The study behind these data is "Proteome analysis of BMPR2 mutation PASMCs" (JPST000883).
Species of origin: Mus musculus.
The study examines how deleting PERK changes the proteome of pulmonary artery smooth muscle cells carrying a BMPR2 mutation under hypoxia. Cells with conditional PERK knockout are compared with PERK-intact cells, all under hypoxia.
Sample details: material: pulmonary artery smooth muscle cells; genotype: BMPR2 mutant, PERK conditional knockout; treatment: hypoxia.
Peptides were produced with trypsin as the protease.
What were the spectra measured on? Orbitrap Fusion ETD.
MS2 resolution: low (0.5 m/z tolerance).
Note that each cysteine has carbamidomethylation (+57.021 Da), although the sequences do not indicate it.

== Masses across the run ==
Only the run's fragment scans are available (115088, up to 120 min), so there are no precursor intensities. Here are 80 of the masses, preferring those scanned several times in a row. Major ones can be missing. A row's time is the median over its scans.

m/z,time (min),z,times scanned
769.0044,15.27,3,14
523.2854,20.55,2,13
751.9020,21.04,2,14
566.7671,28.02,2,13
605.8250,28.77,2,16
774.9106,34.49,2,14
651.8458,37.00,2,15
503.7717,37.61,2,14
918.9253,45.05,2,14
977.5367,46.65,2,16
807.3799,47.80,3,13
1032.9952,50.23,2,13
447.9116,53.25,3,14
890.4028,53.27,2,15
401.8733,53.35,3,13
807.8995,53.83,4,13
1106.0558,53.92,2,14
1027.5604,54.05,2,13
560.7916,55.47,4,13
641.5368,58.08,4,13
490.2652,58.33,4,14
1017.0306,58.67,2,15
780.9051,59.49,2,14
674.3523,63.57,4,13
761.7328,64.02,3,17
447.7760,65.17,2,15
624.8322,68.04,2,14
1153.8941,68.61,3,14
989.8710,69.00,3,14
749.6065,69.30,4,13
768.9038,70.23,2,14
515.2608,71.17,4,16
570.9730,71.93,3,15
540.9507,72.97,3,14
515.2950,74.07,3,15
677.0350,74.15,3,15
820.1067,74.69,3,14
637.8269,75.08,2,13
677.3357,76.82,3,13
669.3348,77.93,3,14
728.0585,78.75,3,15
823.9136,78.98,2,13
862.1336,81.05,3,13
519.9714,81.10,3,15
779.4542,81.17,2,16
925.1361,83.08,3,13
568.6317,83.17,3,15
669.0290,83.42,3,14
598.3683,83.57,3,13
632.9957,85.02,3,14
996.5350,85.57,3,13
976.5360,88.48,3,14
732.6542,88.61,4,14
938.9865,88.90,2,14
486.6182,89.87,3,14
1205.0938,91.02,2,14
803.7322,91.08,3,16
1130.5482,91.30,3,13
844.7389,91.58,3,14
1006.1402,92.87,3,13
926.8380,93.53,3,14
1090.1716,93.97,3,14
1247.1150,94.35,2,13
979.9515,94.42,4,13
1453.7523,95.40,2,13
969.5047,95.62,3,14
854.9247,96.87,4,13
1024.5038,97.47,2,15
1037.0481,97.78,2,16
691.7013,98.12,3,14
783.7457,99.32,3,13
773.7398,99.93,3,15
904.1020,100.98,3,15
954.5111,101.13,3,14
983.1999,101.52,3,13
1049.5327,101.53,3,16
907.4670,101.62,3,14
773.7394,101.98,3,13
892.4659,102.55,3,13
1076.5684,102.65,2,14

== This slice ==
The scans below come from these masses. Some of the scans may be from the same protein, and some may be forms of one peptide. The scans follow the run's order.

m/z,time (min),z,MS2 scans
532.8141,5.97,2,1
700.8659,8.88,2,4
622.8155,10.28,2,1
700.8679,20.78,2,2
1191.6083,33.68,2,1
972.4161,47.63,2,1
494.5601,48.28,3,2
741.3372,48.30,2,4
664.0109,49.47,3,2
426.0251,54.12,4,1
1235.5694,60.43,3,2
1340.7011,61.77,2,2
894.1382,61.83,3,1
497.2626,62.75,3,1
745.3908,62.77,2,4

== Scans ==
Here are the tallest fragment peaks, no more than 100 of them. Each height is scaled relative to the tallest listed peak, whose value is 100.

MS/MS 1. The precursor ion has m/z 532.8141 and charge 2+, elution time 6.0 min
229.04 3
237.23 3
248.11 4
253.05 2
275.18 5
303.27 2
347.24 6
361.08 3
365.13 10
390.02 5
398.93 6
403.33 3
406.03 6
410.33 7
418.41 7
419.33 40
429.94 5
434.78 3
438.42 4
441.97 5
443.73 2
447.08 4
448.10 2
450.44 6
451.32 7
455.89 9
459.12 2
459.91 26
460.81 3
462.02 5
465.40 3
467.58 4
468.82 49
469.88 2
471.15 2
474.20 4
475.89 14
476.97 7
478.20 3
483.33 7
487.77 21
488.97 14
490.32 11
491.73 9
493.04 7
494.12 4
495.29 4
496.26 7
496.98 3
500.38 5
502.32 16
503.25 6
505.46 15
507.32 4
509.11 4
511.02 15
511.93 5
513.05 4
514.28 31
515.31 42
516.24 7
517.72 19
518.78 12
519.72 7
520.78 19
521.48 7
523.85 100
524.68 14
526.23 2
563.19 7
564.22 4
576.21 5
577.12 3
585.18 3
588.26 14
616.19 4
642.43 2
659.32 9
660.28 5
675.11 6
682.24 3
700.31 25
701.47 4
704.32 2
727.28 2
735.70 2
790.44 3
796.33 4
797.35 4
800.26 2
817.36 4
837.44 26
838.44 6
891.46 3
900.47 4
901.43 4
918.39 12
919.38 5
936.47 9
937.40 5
Likeliest peptide: KVHHTTLTK (secure, 99%)
Ions assigned: y(2) (248.11) | b(3)-H2O (347.24) | y(3) (361.08) | b(3) (365.13) | y(7) 2+ (419.33) | b(8) 2+ or y(8)-H2O 2+ (459.91) | y(8) 2+ (468.82) | b(4) (502.32) | b(4) iso1 (503.25) | parent-H2O 2+ (523.85) | y(5) (563.19) | y(6) (700.31) | y(6) iso1 (701.47) | b(6) (704.32) | b(7) (817.36) | y(7) (837.44) | y(7) iso1 (838.44) | b(8)-H2O (900.47) | b(8) (918.39) | y(8) (936.47) | y(8) iso1 (937.40)

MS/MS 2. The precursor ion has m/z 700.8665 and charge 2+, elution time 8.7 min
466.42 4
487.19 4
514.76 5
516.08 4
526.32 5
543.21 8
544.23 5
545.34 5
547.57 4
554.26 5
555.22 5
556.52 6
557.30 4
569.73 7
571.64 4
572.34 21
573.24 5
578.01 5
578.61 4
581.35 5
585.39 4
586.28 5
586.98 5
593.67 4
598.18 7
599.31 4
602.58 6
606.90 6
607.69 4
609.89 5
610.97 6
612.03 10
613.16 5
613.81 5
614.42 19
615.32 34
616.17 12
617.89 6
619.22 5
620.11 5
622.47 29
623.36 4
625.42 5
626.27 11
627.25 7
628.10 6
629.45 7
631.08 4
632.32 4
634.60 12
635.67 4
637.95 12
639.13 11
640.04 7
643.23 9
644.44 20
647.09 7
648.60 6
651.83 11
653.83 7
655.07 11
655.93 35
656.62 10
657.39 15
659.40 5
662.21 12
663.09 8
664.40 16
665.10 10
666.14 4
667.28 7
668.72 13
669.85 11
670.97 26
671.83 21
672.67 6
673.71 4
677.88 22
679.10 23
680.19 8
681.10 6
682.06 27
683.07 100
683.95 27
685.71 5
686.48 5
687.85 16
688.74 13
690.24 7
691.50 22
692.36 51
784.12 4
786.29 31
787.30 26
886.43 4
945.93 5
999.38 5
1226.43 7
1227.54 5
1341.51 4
Likeliest peptide: REKAEGDAAALNR (secure, 99%)
Ions assigned: y(5)-H2O (526.32) | a(5) (586.28) | b(5) (614.42) | y(6) (615.32) | y(6) iso1 (616.17) | b(7) (786.29) | b(10) (999.38)

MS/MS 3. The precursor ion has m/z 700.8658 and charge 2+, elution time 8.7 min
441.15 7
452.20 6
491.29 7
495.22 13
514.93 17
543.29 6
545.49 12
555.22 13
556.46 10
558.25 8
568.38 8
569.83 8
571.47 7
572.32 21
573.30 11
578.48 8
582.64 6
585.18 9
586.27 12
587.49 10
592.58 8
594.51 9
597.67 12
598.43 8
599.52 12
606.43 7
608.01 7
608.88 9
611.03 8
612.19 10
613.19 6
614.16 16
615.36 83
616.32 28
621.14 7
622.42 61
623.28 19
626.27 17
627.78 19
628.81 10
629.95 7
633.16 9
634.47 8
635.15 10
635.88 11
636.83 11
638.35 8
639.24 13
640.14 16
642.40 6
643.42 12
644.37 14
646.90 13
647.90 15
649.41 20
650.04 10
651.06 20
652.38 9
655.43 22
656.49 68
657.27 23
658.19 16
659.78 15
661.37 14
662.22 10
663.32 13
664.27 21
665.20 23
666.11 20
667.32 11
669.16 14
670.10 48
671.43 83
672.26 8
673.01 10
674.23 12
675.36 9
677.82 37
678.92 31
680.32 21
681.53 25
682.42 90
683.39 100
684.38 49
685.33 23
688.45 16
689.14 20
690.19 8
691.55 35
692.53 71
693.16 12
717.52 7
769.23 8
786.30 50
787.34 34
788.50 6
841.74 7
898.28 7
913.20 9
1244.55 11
Same precursor as scan 2 and at about the same time. The peaks in common include scan 2's b(5), b(7) and y(6).
Likeliest peptide: REKAEGDAAALNR (probable, 95%)
Ions assigned: y(11) 2+ (558.25) | a(5) (586.27) | b(5) (614.16) | y(6) (615.36) | y(6) iso1 (616.32) | b(6) (671.43) | b(6) iso1 (672.26) | parent-H2O 2+ (691.55) | b(7) (786.30) | y(8) (787.34) | y(8) iso1 (788.50) | y(9)-H2O (898.28) | y(12) (1244.55)

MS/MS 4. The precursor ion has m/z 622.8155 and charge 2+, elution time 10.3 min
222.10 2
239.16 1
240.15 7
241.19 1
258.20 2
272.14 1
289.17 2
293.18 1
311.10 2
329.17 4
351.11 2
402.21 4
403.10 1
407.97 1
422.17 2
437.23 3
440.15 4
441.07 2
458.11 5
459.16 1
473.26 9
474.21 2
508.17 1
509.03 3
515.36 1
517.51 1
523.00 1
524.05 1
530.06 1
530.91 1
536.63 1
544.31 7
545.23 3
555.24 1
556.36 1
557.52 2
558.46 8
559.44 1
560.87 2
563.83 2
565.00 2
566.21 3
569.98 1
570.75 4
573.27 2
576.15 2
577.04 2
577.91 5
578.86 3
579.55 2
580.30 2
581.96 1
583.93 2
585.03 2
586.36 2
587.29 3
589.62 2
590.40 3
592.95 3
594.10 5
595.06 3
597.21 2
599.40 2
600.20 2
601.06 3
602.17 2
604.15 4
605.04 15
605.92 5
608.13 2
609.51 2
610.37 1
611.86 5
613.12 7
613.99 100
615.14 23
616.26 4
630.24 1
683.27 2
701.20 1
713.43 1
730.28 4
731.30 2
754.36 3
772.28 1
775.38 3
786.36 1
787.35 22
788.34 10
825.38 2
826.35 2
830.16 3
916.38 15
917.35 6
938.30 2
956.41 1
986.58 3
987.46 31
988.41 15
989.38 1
Against scan 3, the neutral mass is about 156.10 Da lighter. The peaks in common include that scan's y(8) and y(11) 2+. Shifted by that mass: scan 3's b(5) to 458.11 (b(4) here).
Likeliest peptide: EKAEGDAAALNR (secure, 99%)
Ions assigned: b(2)-H2O (240.15) | y(2) (289.17) | b(3)-H2O (311.10) | b(3) (329.17) | y(3) (402.21) | y(3) iso1 (403.10) | b(4)-H2O (440.15) | b(4) (458.11) | b(4) iso1 (459.16) | y(4) (473.26) | y(4) iso1 (474.21) | y(5) (544.31) | y(5) iso1 (545.23) | y(11) 2+ (558.46) | b(6)-NH3 (613.12) | parent-H2O 2+ (613.99) | b(7)-H2O (683.27) | y(7) (730.28) | y(7) iso1 (731.30) | b(8)-H2O (754.36) | y(8) (787.35) | y(8) iso1 (788.34) | y(9) (916.38) | y(9) iso1 (917.35) | y(10) (987.46) | y(10) iso1 (988.41)

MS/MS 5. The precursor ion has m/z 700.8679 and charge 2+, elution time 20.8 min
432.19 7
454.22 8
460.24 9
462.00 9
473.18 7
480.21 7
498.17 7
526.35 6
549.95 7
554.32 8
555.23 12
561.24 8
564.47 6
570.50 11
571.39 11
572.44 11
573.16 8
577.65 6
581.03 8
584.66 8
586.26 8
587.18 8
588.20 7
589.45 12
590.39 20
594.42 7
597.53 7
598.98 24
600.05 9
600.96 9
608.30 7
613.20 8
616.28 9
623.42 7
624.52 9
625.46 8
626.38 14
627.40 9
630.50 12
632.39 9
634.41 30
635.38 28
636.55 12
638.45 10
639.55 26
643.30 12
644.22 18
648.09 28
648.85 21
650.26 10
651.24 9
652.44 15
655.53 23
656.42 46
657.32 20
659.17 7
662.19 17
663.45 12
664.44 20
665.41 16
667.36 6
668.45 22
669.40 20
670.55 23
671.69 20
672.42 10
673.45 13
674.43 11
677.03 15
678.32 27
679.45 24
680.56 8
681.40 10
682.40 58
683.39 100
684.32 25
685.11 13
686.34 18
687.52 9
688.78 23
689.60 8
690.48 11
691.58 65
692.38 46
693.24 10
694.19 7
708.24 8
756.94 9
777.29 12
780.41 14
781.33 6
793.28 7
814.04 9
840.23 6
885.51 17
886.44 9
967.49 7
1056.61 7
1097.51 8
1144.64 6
Likeliest peptide: EKEEPLNEKVVS (secure, 99%)
Ions assigned: y(4) (432.19) | b(4)-H2O (498.17) | y(5) (561.24) | b(5) (613.20) | parent-H2O 2+ (691.58) | b(6)-H2O (708.24) | b(7) (840.23) | y(8) (885.51) | y(8) iso1 (886.44) | b(9) (1097.51)

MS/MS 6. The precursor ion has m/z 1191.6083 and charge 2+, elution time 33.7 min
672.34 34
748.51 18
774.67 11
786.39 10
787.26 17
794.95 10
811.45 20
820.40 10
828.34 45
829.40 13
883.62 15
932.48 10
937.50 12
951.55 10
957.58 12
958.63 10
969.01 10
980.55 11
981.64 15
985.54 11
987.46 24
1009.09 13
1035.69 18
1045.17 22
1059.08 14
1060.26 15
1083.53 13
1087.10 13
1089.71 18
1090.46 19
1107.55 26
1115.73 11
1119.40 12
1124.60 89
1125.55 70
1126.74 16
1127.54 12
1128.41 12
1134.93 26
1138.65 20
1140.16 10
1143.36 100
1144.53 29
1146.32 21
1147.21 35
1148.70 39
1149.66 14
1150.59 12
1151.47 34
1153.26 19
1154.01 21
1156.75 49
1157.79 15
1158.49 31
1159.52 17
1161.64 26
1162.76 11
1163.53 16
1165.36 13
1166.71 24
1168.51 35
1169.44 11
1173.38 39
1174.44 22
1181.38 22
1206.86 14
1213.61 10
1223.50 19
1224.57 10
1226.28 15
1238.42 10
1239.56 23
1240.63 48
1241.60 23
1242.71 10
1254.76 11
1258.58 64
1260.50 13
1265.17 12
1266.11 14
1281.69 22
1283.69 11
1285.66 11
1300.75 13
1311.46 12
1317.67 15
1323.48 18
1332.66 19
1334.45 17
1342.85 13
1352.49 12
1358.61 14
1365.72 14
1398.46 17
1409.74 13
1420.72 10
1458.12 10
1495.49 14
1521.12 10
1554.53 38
Likeliest peptide: KIQALQQQADDAEDRAQGLQR (probable, 90%)
Ions assigned: y(6) (672.34) | y(7) (828.34) | y(7) iso1 (829.40) | b(10)-NH3 (1107.55) | b(10) (1124.60) | b(10) iso1 (1125.55) | y(10) (1143.36) | y(10) iso1 (1144.53) | b(11) (1239.56) | y(11) (1258.58) | b(14) (1554.53)

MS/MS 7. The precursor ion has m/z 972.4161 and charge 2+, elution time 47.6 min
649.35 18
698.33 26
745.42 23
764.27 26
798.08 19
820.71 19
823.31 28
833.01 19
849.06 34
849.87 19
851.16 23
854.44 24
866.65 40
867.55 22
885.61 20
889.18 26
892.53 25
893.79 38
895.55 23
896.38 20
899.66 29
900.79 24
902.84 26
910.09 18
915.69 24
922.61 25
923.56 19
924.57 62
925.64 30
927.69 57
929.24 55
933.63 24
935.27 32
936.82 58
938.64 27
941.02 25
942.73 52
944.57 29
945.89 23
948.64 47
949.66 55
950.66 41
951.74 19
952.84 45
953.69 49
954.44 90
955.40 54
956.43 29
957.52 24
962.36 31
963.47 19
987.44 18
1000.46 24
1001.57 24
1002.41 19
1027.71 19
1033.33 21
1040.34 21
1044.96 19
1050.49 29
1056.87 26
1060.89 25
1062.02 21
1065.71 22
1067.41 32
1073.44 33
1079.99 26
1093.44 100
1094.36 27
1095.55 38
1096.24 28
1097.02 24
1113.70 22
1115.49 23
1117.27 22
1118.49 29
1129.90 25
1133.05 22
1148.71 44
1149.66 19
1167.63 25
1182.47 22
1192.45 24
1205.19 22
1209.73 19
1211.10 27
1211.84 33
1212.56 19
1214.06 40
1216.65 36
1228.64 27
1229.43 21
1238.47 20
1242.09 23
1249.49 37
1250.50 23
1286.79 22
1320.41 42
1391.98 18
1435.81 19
Likeliest peptide: TPYFDAGVSCADQEMPR (probable, 90%)
Ions assigned: y(9) (1093.44) | y(9) iso1 (1094.36) | y(10) (1192.45) | y(11) (1249.49) | y(11) iso1 (1250.50) | y(12) (1320.41)

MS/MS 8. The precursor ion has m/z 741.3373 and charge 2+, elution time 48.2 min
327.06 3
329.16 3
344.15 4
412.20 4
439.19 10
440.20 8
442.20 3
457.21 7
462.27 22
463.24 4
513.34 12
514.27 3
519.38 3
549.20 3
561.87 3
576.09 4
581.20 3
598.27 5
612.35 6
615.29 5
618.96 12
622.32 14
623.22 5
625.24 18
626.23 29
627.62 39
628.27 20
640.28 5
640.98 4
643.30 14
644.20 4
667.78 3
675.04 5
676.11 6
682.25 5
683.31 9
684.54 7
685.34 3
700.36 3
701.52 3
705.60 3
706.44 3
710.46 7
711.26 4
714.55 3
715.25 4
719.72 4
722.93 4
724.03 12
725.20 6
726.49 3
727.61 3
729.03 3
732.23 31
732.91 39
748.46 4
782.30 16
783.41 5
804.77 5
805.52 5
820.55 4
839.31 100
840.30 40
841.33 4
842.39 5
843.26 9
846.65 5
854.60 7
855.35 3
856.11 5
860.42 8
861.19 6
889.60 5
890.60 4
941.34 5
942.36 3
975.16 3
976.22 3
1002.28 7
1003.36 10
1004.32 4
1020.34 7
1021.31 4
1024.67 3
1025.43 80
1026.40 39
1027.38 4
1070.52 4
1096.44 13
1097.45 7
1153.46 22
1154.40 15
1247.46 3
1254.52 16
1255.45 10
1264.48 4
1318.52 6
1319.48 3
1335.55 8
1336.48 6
Likeliest peptide: LNTGAWGCCPFAK (secure, 99%)
Ions assigned: b(3) (329.16) | b(5)-H2O (439.19) | b(5) (457.21) | y(4) (462.27) | y(4) iso1 (463.24) | y(8) 2+ (513.34) | a(6) (615.29) | y(11)-H2O 2+ (618.96) | y(5) (622.32) | y(5) iso1 (623.22) | b(6)-H2O (625.24) | b(6)-NH3 (626.23) | y(11) 2+ (627.62) | b(6) (643.30) | b(6) iso1 (644.20) | b(7)-H2O (682.25) | b(7)-NH3 (683.31) | b(7) (700.36) | parent-H2O 2+ (732.23) | y(6) (782.30) | y(6) iso1 (783.41) | y(7) (839.31) | y(7) iso1 (840.30) | b(8)-H2O (842.39) | b(8)-NH3 (843.26) | b(8) (860.42) | b(9)-H2O (1002.28) | b(9)-NH3 (1003.36) | b(9)-NH3 iso1 (1004.32) | b(9) (1020.34) | b(9) iso1 (1021.31) | y(8) (1025.43) | y(8) iso1 (1026.40) | y(9) (1096.44) | y(9) iso1 (1097.45) | y(10) (1153.46) | y(10) iso1 (1154.40) | b(11)-NH3 (1247.46) | y(11) (1254.52) | y(11) iso1 (1255.45) | b(11) (1264.48) | b(12)-NH3 (1318.52) | b(12)-NH3 iso1 (1319.48) | b(12) (1335.55) | b(12) iso1 (1336.48)

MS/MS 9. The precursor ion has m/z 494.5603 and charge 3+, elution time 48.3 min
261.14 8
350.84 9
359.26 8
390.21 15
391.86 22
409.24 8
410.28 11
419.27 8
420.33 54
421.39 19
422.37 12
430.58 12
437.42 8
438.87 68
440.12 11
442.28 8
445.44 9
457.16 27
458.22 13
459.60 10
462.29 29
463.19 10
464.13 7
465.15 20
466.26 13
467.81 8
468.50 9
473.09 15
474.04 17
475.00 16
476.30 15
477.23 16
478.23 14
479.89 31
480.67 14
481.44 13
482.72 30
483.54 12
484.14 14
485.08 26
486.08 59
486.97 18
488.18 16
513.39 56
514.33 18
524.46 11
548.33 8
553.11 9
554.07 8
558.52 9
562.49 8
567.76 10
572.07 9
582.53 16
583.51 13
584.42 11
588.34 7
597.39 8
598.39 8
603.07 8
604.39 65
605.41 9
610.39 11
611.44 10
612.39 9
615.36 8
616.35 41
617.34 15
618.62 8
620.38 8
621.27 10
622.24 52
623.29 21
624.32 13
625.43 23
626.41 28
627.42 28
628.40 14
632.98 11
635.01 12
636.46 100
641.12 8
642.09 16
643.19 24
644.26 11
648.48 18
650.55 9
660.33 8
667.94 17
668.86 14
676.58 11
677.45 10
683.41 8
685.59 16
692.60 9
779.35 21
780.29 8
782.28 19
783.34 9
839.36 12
Same neutral mass as scan 8, in a different charge state and at about the same time. Shared peaks include scan 8's b(5), b(6), y(4), y(5), y(6), y(7) and y(8) 2+.
Likeliest peptide: LNTGAWGCCPFAK (secure, 99%)
Ions assigned: b(7) 2+ (350.84) | y(6) 2+ (391.86) | y(7) 2+ (420.33) | b(5) (457.16) | y(4) (462.29) | y(4) iso1 (463.19) | y(8) 2+ (513.39) | y(5) (622.24) | y(5) iso1 (623.29) | b(6) (643.19) | b(6) iso1 (644.26) | y(6) (782.28) | y(6) iso1 (783.34) | y(7) (839.36)

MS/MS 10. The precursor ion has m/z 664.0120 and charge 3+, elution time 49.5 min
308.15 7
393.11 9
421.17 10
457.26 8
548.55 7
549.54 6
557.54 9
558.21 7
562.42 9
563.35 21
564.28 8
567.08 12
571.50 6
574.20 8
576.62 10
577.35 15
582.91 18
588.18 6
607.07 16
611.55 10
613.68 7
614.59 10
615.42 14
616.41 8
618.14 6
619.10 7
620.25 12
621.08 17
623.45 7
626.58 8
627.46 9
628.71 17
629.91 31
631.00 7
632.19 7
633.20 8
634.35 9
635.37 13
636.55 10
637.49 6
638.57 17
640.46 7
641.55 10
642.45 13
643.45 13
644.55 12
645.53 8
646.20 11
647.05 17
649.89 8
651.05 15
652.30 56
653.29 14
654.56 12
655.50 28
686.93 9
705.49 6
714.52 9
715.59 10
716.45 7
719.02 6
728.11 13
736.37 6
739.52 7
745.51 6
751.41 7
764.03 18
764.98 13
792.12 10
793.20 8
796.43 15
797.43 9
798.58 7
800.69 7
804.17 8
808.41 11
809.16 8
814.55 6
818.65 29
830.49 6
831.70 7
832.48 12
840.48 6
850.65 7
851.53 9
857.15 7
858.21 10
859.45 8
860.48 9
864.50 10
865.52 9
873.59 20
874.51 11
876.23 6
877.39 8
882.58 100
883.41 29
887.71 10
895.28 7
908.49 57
Likeliest peptide: LLTAYKPAPGTYCYIMK (secure, 99%)
Ions assigned: b(11) 2+ (557.54) | b(5) (562.42) | y(9) 2+ (567.08) | b(12)-H2O 2+ (629.91) | y(11) 2+ (651.05) | b(13) 2+ (719.02) | y(13) 2+ (796.43) | y(6) (877.39) | y(15) 2+ (882.58)

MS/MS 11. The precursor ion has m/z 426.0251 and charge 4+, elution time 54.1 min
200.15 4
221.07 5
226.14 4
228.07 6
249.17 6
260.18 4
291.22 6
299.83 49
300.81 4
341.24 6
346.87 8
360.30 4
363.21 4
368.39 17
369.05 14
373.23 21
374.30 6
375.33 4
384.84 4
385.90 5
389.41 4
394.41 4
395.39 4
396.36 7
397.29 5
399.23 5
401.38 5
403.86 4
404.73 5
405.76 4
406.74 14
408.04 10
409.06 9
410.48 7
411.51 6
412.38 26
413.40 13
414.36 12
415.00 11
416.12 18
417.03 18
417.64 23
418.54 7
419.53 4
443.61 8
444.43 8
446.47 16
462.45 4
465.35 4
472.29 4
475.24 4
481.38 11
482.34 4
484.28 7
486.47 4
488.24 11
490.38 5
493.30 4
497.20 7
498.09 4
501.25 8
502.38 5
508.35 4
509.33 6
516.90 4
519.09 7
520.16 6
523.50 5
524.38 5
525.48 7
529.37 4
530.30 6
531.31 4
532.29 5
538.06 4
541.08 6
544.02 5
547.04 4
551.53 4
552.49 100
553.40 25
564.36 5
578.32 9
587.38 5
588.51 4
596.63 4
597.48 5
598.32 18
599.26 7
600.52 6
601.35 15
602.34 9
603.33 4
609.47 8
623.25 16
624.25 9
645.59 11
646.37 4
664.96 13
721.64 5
Likeliest peptide: KVIAPLRLPDPQILK (secure, 99%)
Ions assigned: b(2) (228.07) | y(2) (260.18) | y(5) 2+ (299.83) | b(3) (341.24) | y(3) (373.23) | y(3) iso1 (374.30) | b(4) (412.38) | b(8) 2+ (446.47) | b(13) 3+ or a(5) (481.38) | y(4) (501.25) | b(5) (509.33) | b(10) 2+ (552.49) | y(5) (598.32) | y(5) iso1 (599.26) | b(11) 2+ (601.35) | y(11) 2+ (645.59) | b(12) 2+ (664.96)

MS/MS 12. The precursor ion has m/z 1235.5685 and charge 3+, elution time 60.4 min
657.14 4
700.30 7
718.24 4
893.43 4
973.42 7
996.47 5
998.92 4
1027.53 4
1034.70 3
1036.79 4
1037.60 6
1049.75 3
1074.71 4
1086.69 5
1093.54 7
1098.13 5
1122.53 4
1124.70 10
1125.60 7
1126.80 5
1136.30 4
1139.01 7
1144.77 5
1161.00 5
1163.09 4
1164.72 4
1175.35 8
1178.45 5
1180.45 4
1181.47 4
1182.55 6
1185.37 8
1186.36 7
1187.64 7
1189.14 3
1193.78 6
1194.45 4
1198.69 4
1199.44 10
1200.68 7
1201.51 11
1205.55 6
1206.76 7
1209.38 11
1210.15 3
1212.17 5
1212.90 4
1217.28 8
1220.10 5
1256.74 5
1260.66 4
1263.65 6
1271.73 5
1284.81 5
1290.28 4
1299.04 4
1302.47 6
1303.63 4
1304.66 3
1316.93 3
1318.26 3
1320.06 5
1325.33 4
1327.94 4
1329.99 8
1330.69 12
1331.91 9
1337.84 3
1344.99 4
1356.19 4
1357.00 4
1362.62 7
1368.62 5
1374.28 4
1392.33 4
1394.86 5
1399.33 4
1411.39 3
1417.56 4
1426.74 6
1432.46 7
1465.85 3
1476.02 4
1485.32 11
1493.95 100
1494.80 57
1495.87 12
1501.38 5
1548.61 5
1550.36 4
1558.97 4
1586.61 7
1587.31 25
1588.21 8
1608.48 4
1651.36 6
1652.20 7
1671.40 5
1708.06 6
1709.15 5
Likeliest peptide: CELEGEPTEGSDLTLQCESASGTKPIVYYWQR with an M+1 precursor (favoured, 65%) / CELEGEPTEGSDLTLQCESASGTKPIVYYWQ[Deamidated]R (outside chance, 20%) / anything else (outside chance, 15%)
Ions assigned for the first candidate: b(6) (718.24) | y(8) (1124.70) | y(8) iso1 (1125.60) | y(23) 2+ or b(25)-H2O 2+ (1329.99) | b(13) (1417.56) | y(26) 2+ (1493.95)

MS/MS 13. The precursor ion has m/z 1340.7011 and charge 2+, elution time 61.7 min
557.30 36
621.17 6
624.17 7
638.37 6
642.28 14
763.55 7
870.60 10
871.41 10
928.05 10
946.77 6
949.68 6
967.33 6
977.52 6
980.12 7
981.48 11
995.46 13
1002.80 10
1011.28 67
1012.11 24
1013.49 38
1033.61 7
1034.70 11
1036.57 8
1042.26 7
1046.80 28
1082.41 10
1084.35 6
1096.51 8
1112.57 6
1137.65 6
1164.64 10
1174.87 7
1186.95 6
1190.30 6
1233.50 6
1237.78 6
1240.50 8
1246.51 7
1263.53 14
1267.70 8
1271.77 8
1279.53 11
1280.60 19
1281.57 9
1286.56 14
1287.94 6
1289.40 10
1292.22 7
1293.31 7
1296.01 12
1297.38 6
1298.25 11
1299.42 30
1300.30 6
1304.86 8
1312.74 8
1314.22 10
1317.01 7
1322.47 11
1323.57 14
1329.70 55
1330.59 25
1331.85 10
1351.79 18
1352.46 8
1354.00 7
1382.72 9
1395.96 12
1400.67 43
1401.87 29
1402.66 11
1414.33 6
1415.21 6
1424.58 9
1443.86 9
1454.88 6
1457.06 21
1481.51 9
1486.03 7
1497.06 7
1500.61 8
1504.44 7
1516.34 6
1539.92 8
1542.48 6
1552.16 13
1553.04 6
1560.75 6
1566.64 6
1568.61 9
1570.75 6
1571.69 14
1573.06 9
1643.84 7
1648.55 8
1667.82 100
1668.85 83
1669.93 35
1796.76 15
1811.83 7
Likeliest peptide: TLSSEAAPQQPGLAPQAYSLIGPEVR (probable, 90%)
Ions assigned: y(5) (557.30) | b(7)-H2O (642.28) | y(8) (870.60) | b(10)-H2O (995.46) | y(19) 2+ (1011.28) | b(10) (1013.49) | y(9) (1033.61) | y(20) 2+ (1046.80) | y(21) 2+ or a(11) (1082.41) | y(23) 2+ (1190.30) | b(13)-NH3 (1263.53) | b(13) (1280.60) | b(13) iso1 (1281.57) | y(12)-NH3 (1312.74) | y(12) (1329.70) | y(12) iso1 (1330.59) | parent-H2O 2+ (1331.85) | b(14) (1351.79) | y(13)-H2O (1382.72) | y(13) (1400.67) | y(13) iso1 (1401.87) | y(15) (1570.75) | y(16) (1667.82) | y(16) iso1 (1668.85)

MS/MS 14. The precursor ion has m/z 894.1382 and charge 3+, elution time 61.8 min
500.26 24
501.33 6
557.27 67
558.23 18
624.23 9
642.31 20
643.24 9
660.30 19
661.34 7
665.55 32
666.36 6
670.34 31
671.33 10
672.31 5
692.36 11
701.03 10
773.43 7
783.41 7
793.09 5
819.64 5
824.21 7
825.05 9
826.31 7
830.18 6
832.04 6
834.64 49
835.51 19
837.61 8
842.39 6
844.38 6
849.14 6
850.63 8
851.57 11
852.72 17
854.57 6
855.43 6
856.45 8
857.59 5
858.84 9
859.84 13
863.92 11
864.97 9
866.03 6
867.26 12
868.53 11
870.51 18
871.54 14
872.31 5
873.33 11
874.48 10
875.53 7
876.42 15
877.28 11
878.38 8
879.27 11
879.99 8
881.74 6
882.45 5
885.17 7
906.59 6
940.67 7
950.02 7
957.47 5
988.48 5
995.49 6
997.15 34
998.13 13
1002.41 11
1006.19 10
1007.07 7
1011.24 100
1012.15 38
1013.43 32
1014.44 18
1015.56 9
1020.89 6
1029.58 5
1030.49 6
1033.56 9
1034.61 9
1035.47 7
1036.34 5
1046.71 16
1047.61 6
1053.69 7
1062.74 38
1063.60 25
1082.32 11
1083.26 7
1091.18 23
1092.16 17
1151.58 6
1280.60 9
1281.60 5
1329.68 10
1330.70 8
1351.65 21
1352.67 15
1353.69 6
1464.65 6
The same neutral mass as scan 13, at another charge and at about the same time. Shared peaks include scan 13's b(13), b(14), y(5), y(8), y(9), y(12), y(19) 2+ and y(20) 2+.
Likeliest peptide: TLSSEAAPQQPGLAPQAYSLIGPEVR (secure, 99%)
Ions assigned: y(4) (500.26) | y(4) iso1 (501.33) | y(5) (557.27) | y(5) iso1 (558.23) | b(7)-H2O (642.31) | b(7)-H2O iso1 (643.24) | b(7) (660.30) | b(7) iso1 (661.34) | y(12) 2+ (665.55) | y(6) (670.34) | y(6) iso1 (671.33) | y(13) 2+ (701.03) | y(7) (783.41) | y(16) 2+ (834.64) | y(8) (870.51) | b(10)-H2O (995.49) | b(20)-H2O 2+ (997.15) | b(20) 2+ (1006.19) | y(19) 2+ (1011.24) | b(10) (1013.43) | b(10) iso1 (1014.44) | y(9) (1033.56) | y(20) 2+ (1046.71) | b(21) 2+ (1062.74) | y(21) 2+ or b(22)-H2O 2+ (1082.32) | b(22) 2+ (1091.18) | b(13) (1280.60) | b(13) iso1 (1281.60) | y(12) (1329.68) | y(12) iso1 (1330.70) | b(14) (1351.65) | b(14) iso1 (1352.67)

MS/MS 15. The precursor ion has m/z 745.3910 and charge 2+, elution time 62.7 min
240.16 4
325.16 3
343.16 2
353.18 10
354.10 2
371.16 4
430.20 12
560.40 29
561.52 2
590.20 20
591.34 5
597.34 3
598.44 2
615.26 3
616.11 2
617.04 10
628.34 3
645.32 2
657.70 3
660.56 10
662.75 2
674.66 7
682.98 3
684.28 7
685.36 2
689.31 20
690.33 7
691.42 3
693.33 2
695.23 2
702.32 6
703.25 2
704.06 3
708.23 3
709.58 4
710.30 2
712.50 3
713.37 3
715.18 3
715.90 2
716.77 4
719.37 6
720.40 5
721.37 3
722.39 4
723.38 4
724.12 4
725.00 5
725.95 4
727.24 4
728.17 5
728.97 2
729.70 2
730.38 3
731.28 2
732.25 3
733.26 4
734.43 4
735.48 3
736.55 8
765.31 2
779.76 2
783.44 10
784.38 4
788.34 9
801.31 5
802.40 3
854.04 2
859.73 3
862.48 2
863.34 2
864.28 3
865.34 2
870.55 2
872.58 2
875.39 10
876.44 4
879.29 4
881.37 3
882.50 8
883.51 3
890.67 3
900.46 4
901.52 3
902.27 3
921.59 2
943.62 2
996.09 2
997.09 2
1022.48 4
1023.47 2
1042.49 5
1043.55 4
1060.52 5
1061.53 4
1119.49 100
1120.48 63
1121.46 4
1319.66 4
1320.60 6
Likeliest peptide: AVSLPFSVVCPDAK (secure, 99%)
Ions assigned: b(3)-H2O (240.16) | a(4) (343.16) | b(4)-H2O (353.18) | b(4)-H2O iso1 (354.10) | b(4) (371.16) | y(4) (430.20) | y(10) 2+ (560.40) | y(5) (590.20) | y(5) iso1 (591.34) | b(6)-H2O (597.34) | b(6) (615.26) | y(11) 2+ (617.04) | y(12) 2+ (660.56) | b(7)-H2O (684.28) | b(7)-H2O iso1 (685.36) | y(6) (689.31) | y(6) iso1 (690.33) | b(7) (702.32) | b(7) iso1 (703.25) | parent-H2O 2+ (736.55) | b(8)-H2O (783.44) | b(8)-H2O iso1 (784.38) | y(7) (788.34) | b(8) (801.31) | b(8) iso1 (802.40) | y(8) (875.39) | y(8) iso1 (876.44) | b(9)-H2O (882.50) | b(9)-H2O iso1 (883.51) | b(9) (900.46) | b(9) iso1 (901.52) | y(9) (1022.48) | y(9) iso1 (1023.47) | b(10)-H2O (1042.49) | b(10)-H2O iso1 (1043.55) | b(10) (1060.52) | b(10) iso1 (1061.53) | y(10) (1119.49) | y(10) iso1 (1120.48) | y(12) (1319.66)

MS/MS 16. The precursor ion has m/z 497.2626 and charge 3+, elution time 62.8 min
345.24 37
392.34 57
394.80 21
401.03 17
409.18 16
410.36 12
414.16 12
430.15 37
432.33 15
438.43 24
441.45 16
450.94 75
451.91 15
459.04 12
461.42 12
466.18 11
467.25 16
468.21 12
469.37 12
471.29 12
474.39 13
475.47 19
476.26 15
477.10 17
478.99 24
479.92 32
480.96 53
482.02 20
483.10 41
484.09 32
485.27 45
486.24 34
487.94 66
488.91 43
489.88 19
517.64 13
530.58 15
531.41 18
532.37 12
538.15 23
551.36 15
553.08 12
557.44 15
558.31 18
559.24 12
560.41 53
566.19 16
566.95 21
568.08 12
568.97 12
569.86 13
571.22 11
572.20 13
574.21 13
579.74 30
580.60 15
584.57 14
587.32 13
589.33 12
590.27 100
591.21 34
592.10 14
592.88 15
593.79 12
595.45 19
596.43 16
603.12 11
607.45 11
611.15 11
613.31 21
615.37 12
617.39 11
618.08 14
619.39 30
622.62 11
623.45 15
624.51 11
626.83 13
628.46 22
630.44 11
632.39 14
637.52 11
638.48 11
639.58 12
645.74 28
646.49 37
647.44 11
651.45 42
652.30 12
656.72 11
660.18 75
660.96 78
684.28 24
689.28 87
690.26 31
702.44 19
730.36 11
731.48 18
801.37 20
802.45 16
The same neutral mass as scan 15, in a different charge state and at about the same time. Shared peaks include that scan's b(6), b(7), b(8), y(4), y(5), y(6), y(10) 2+ and y(12) 2+.
Likeliest peptide: AVSLPFSVVCPDAK (secure, 99%)
Ions assigned: y(7) 2+ (394.80) | y(4) (430.15) | y(8) 2+ (438.43) | b(9) 2+ (450.94) | y(10) 2+ (560.41) | b(11) 2+ (579.74) | y(5) (590.27) | y(5) iso1 (591.21) | b(6) (615.37) | y(12) 2+ (660.18) | y(6) (689.28) | y(6) iso1 (690.26) | b(7) (702.44) | b(8) (801.37)

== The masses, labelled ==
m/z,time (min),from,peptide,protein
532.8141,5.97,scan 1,KVHHTTLTK,Clmp
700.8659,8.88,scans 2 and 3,REKAEGDAAALNR,Tpm4
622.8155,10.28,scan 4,EKAEGDAAALNR,Tpm4
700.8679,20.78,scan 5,EKEEPLNEKVVS,Afg3l2
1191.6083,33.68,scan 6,KIQALQQQADDAEDRAQGLQR,Tpm4
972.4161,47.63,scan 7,TPYFDAGVSCADQEMPR,Nectin2
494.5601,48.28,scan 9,LNTGAWGCCPFAK,Grn
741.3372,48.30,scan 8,LNTGAWGCCPFAK,Grn
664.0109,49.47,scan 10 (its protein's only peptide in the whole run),LLTAYKPAPGTYCYIMK,Sftpc (rests on one peptide)
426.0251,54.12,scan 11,KVIAPLRLPDPQILK,Grn
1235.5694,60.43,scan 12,CELEGEPTEGSDLTLQCESASGTKPIVYYWQR with an M+1 precursor (modification uncertain),Clmp
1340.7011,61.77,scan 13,TLSSEAAPQQPGLAPQAYSLIGPEVR,Clmp
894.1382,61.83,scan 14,TLSSEAAPQQPGLAPQAYSLIGPEVR,Clmp
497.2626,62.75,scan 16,AVSLPFSVVCPDAK,Grn
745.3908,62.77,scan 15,AVSLPFSVVCPDAK,Grn

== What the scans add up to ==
- Scans 1, 12, 13 and 14: 3 peptides of CXADR-like membrane protein (Clmp, Q8R373). These scans cover residues 136-167, 316-341 and 347-355 of its 373 residues.
- Scans 2, 3, 4 and 6: 3 peptides of Tropomyosin alpha-4 chain (Tpm4, Q6IRU2). These scans cover residues 13-33 and 42-54 of its 248 residues.
- Scans 8, 9, 11, 15 and 16: 3 peptides of Progranulin (Grn, P28798). These scans cover residues 198-211, 297-309 and 345-359 of its 589 residues.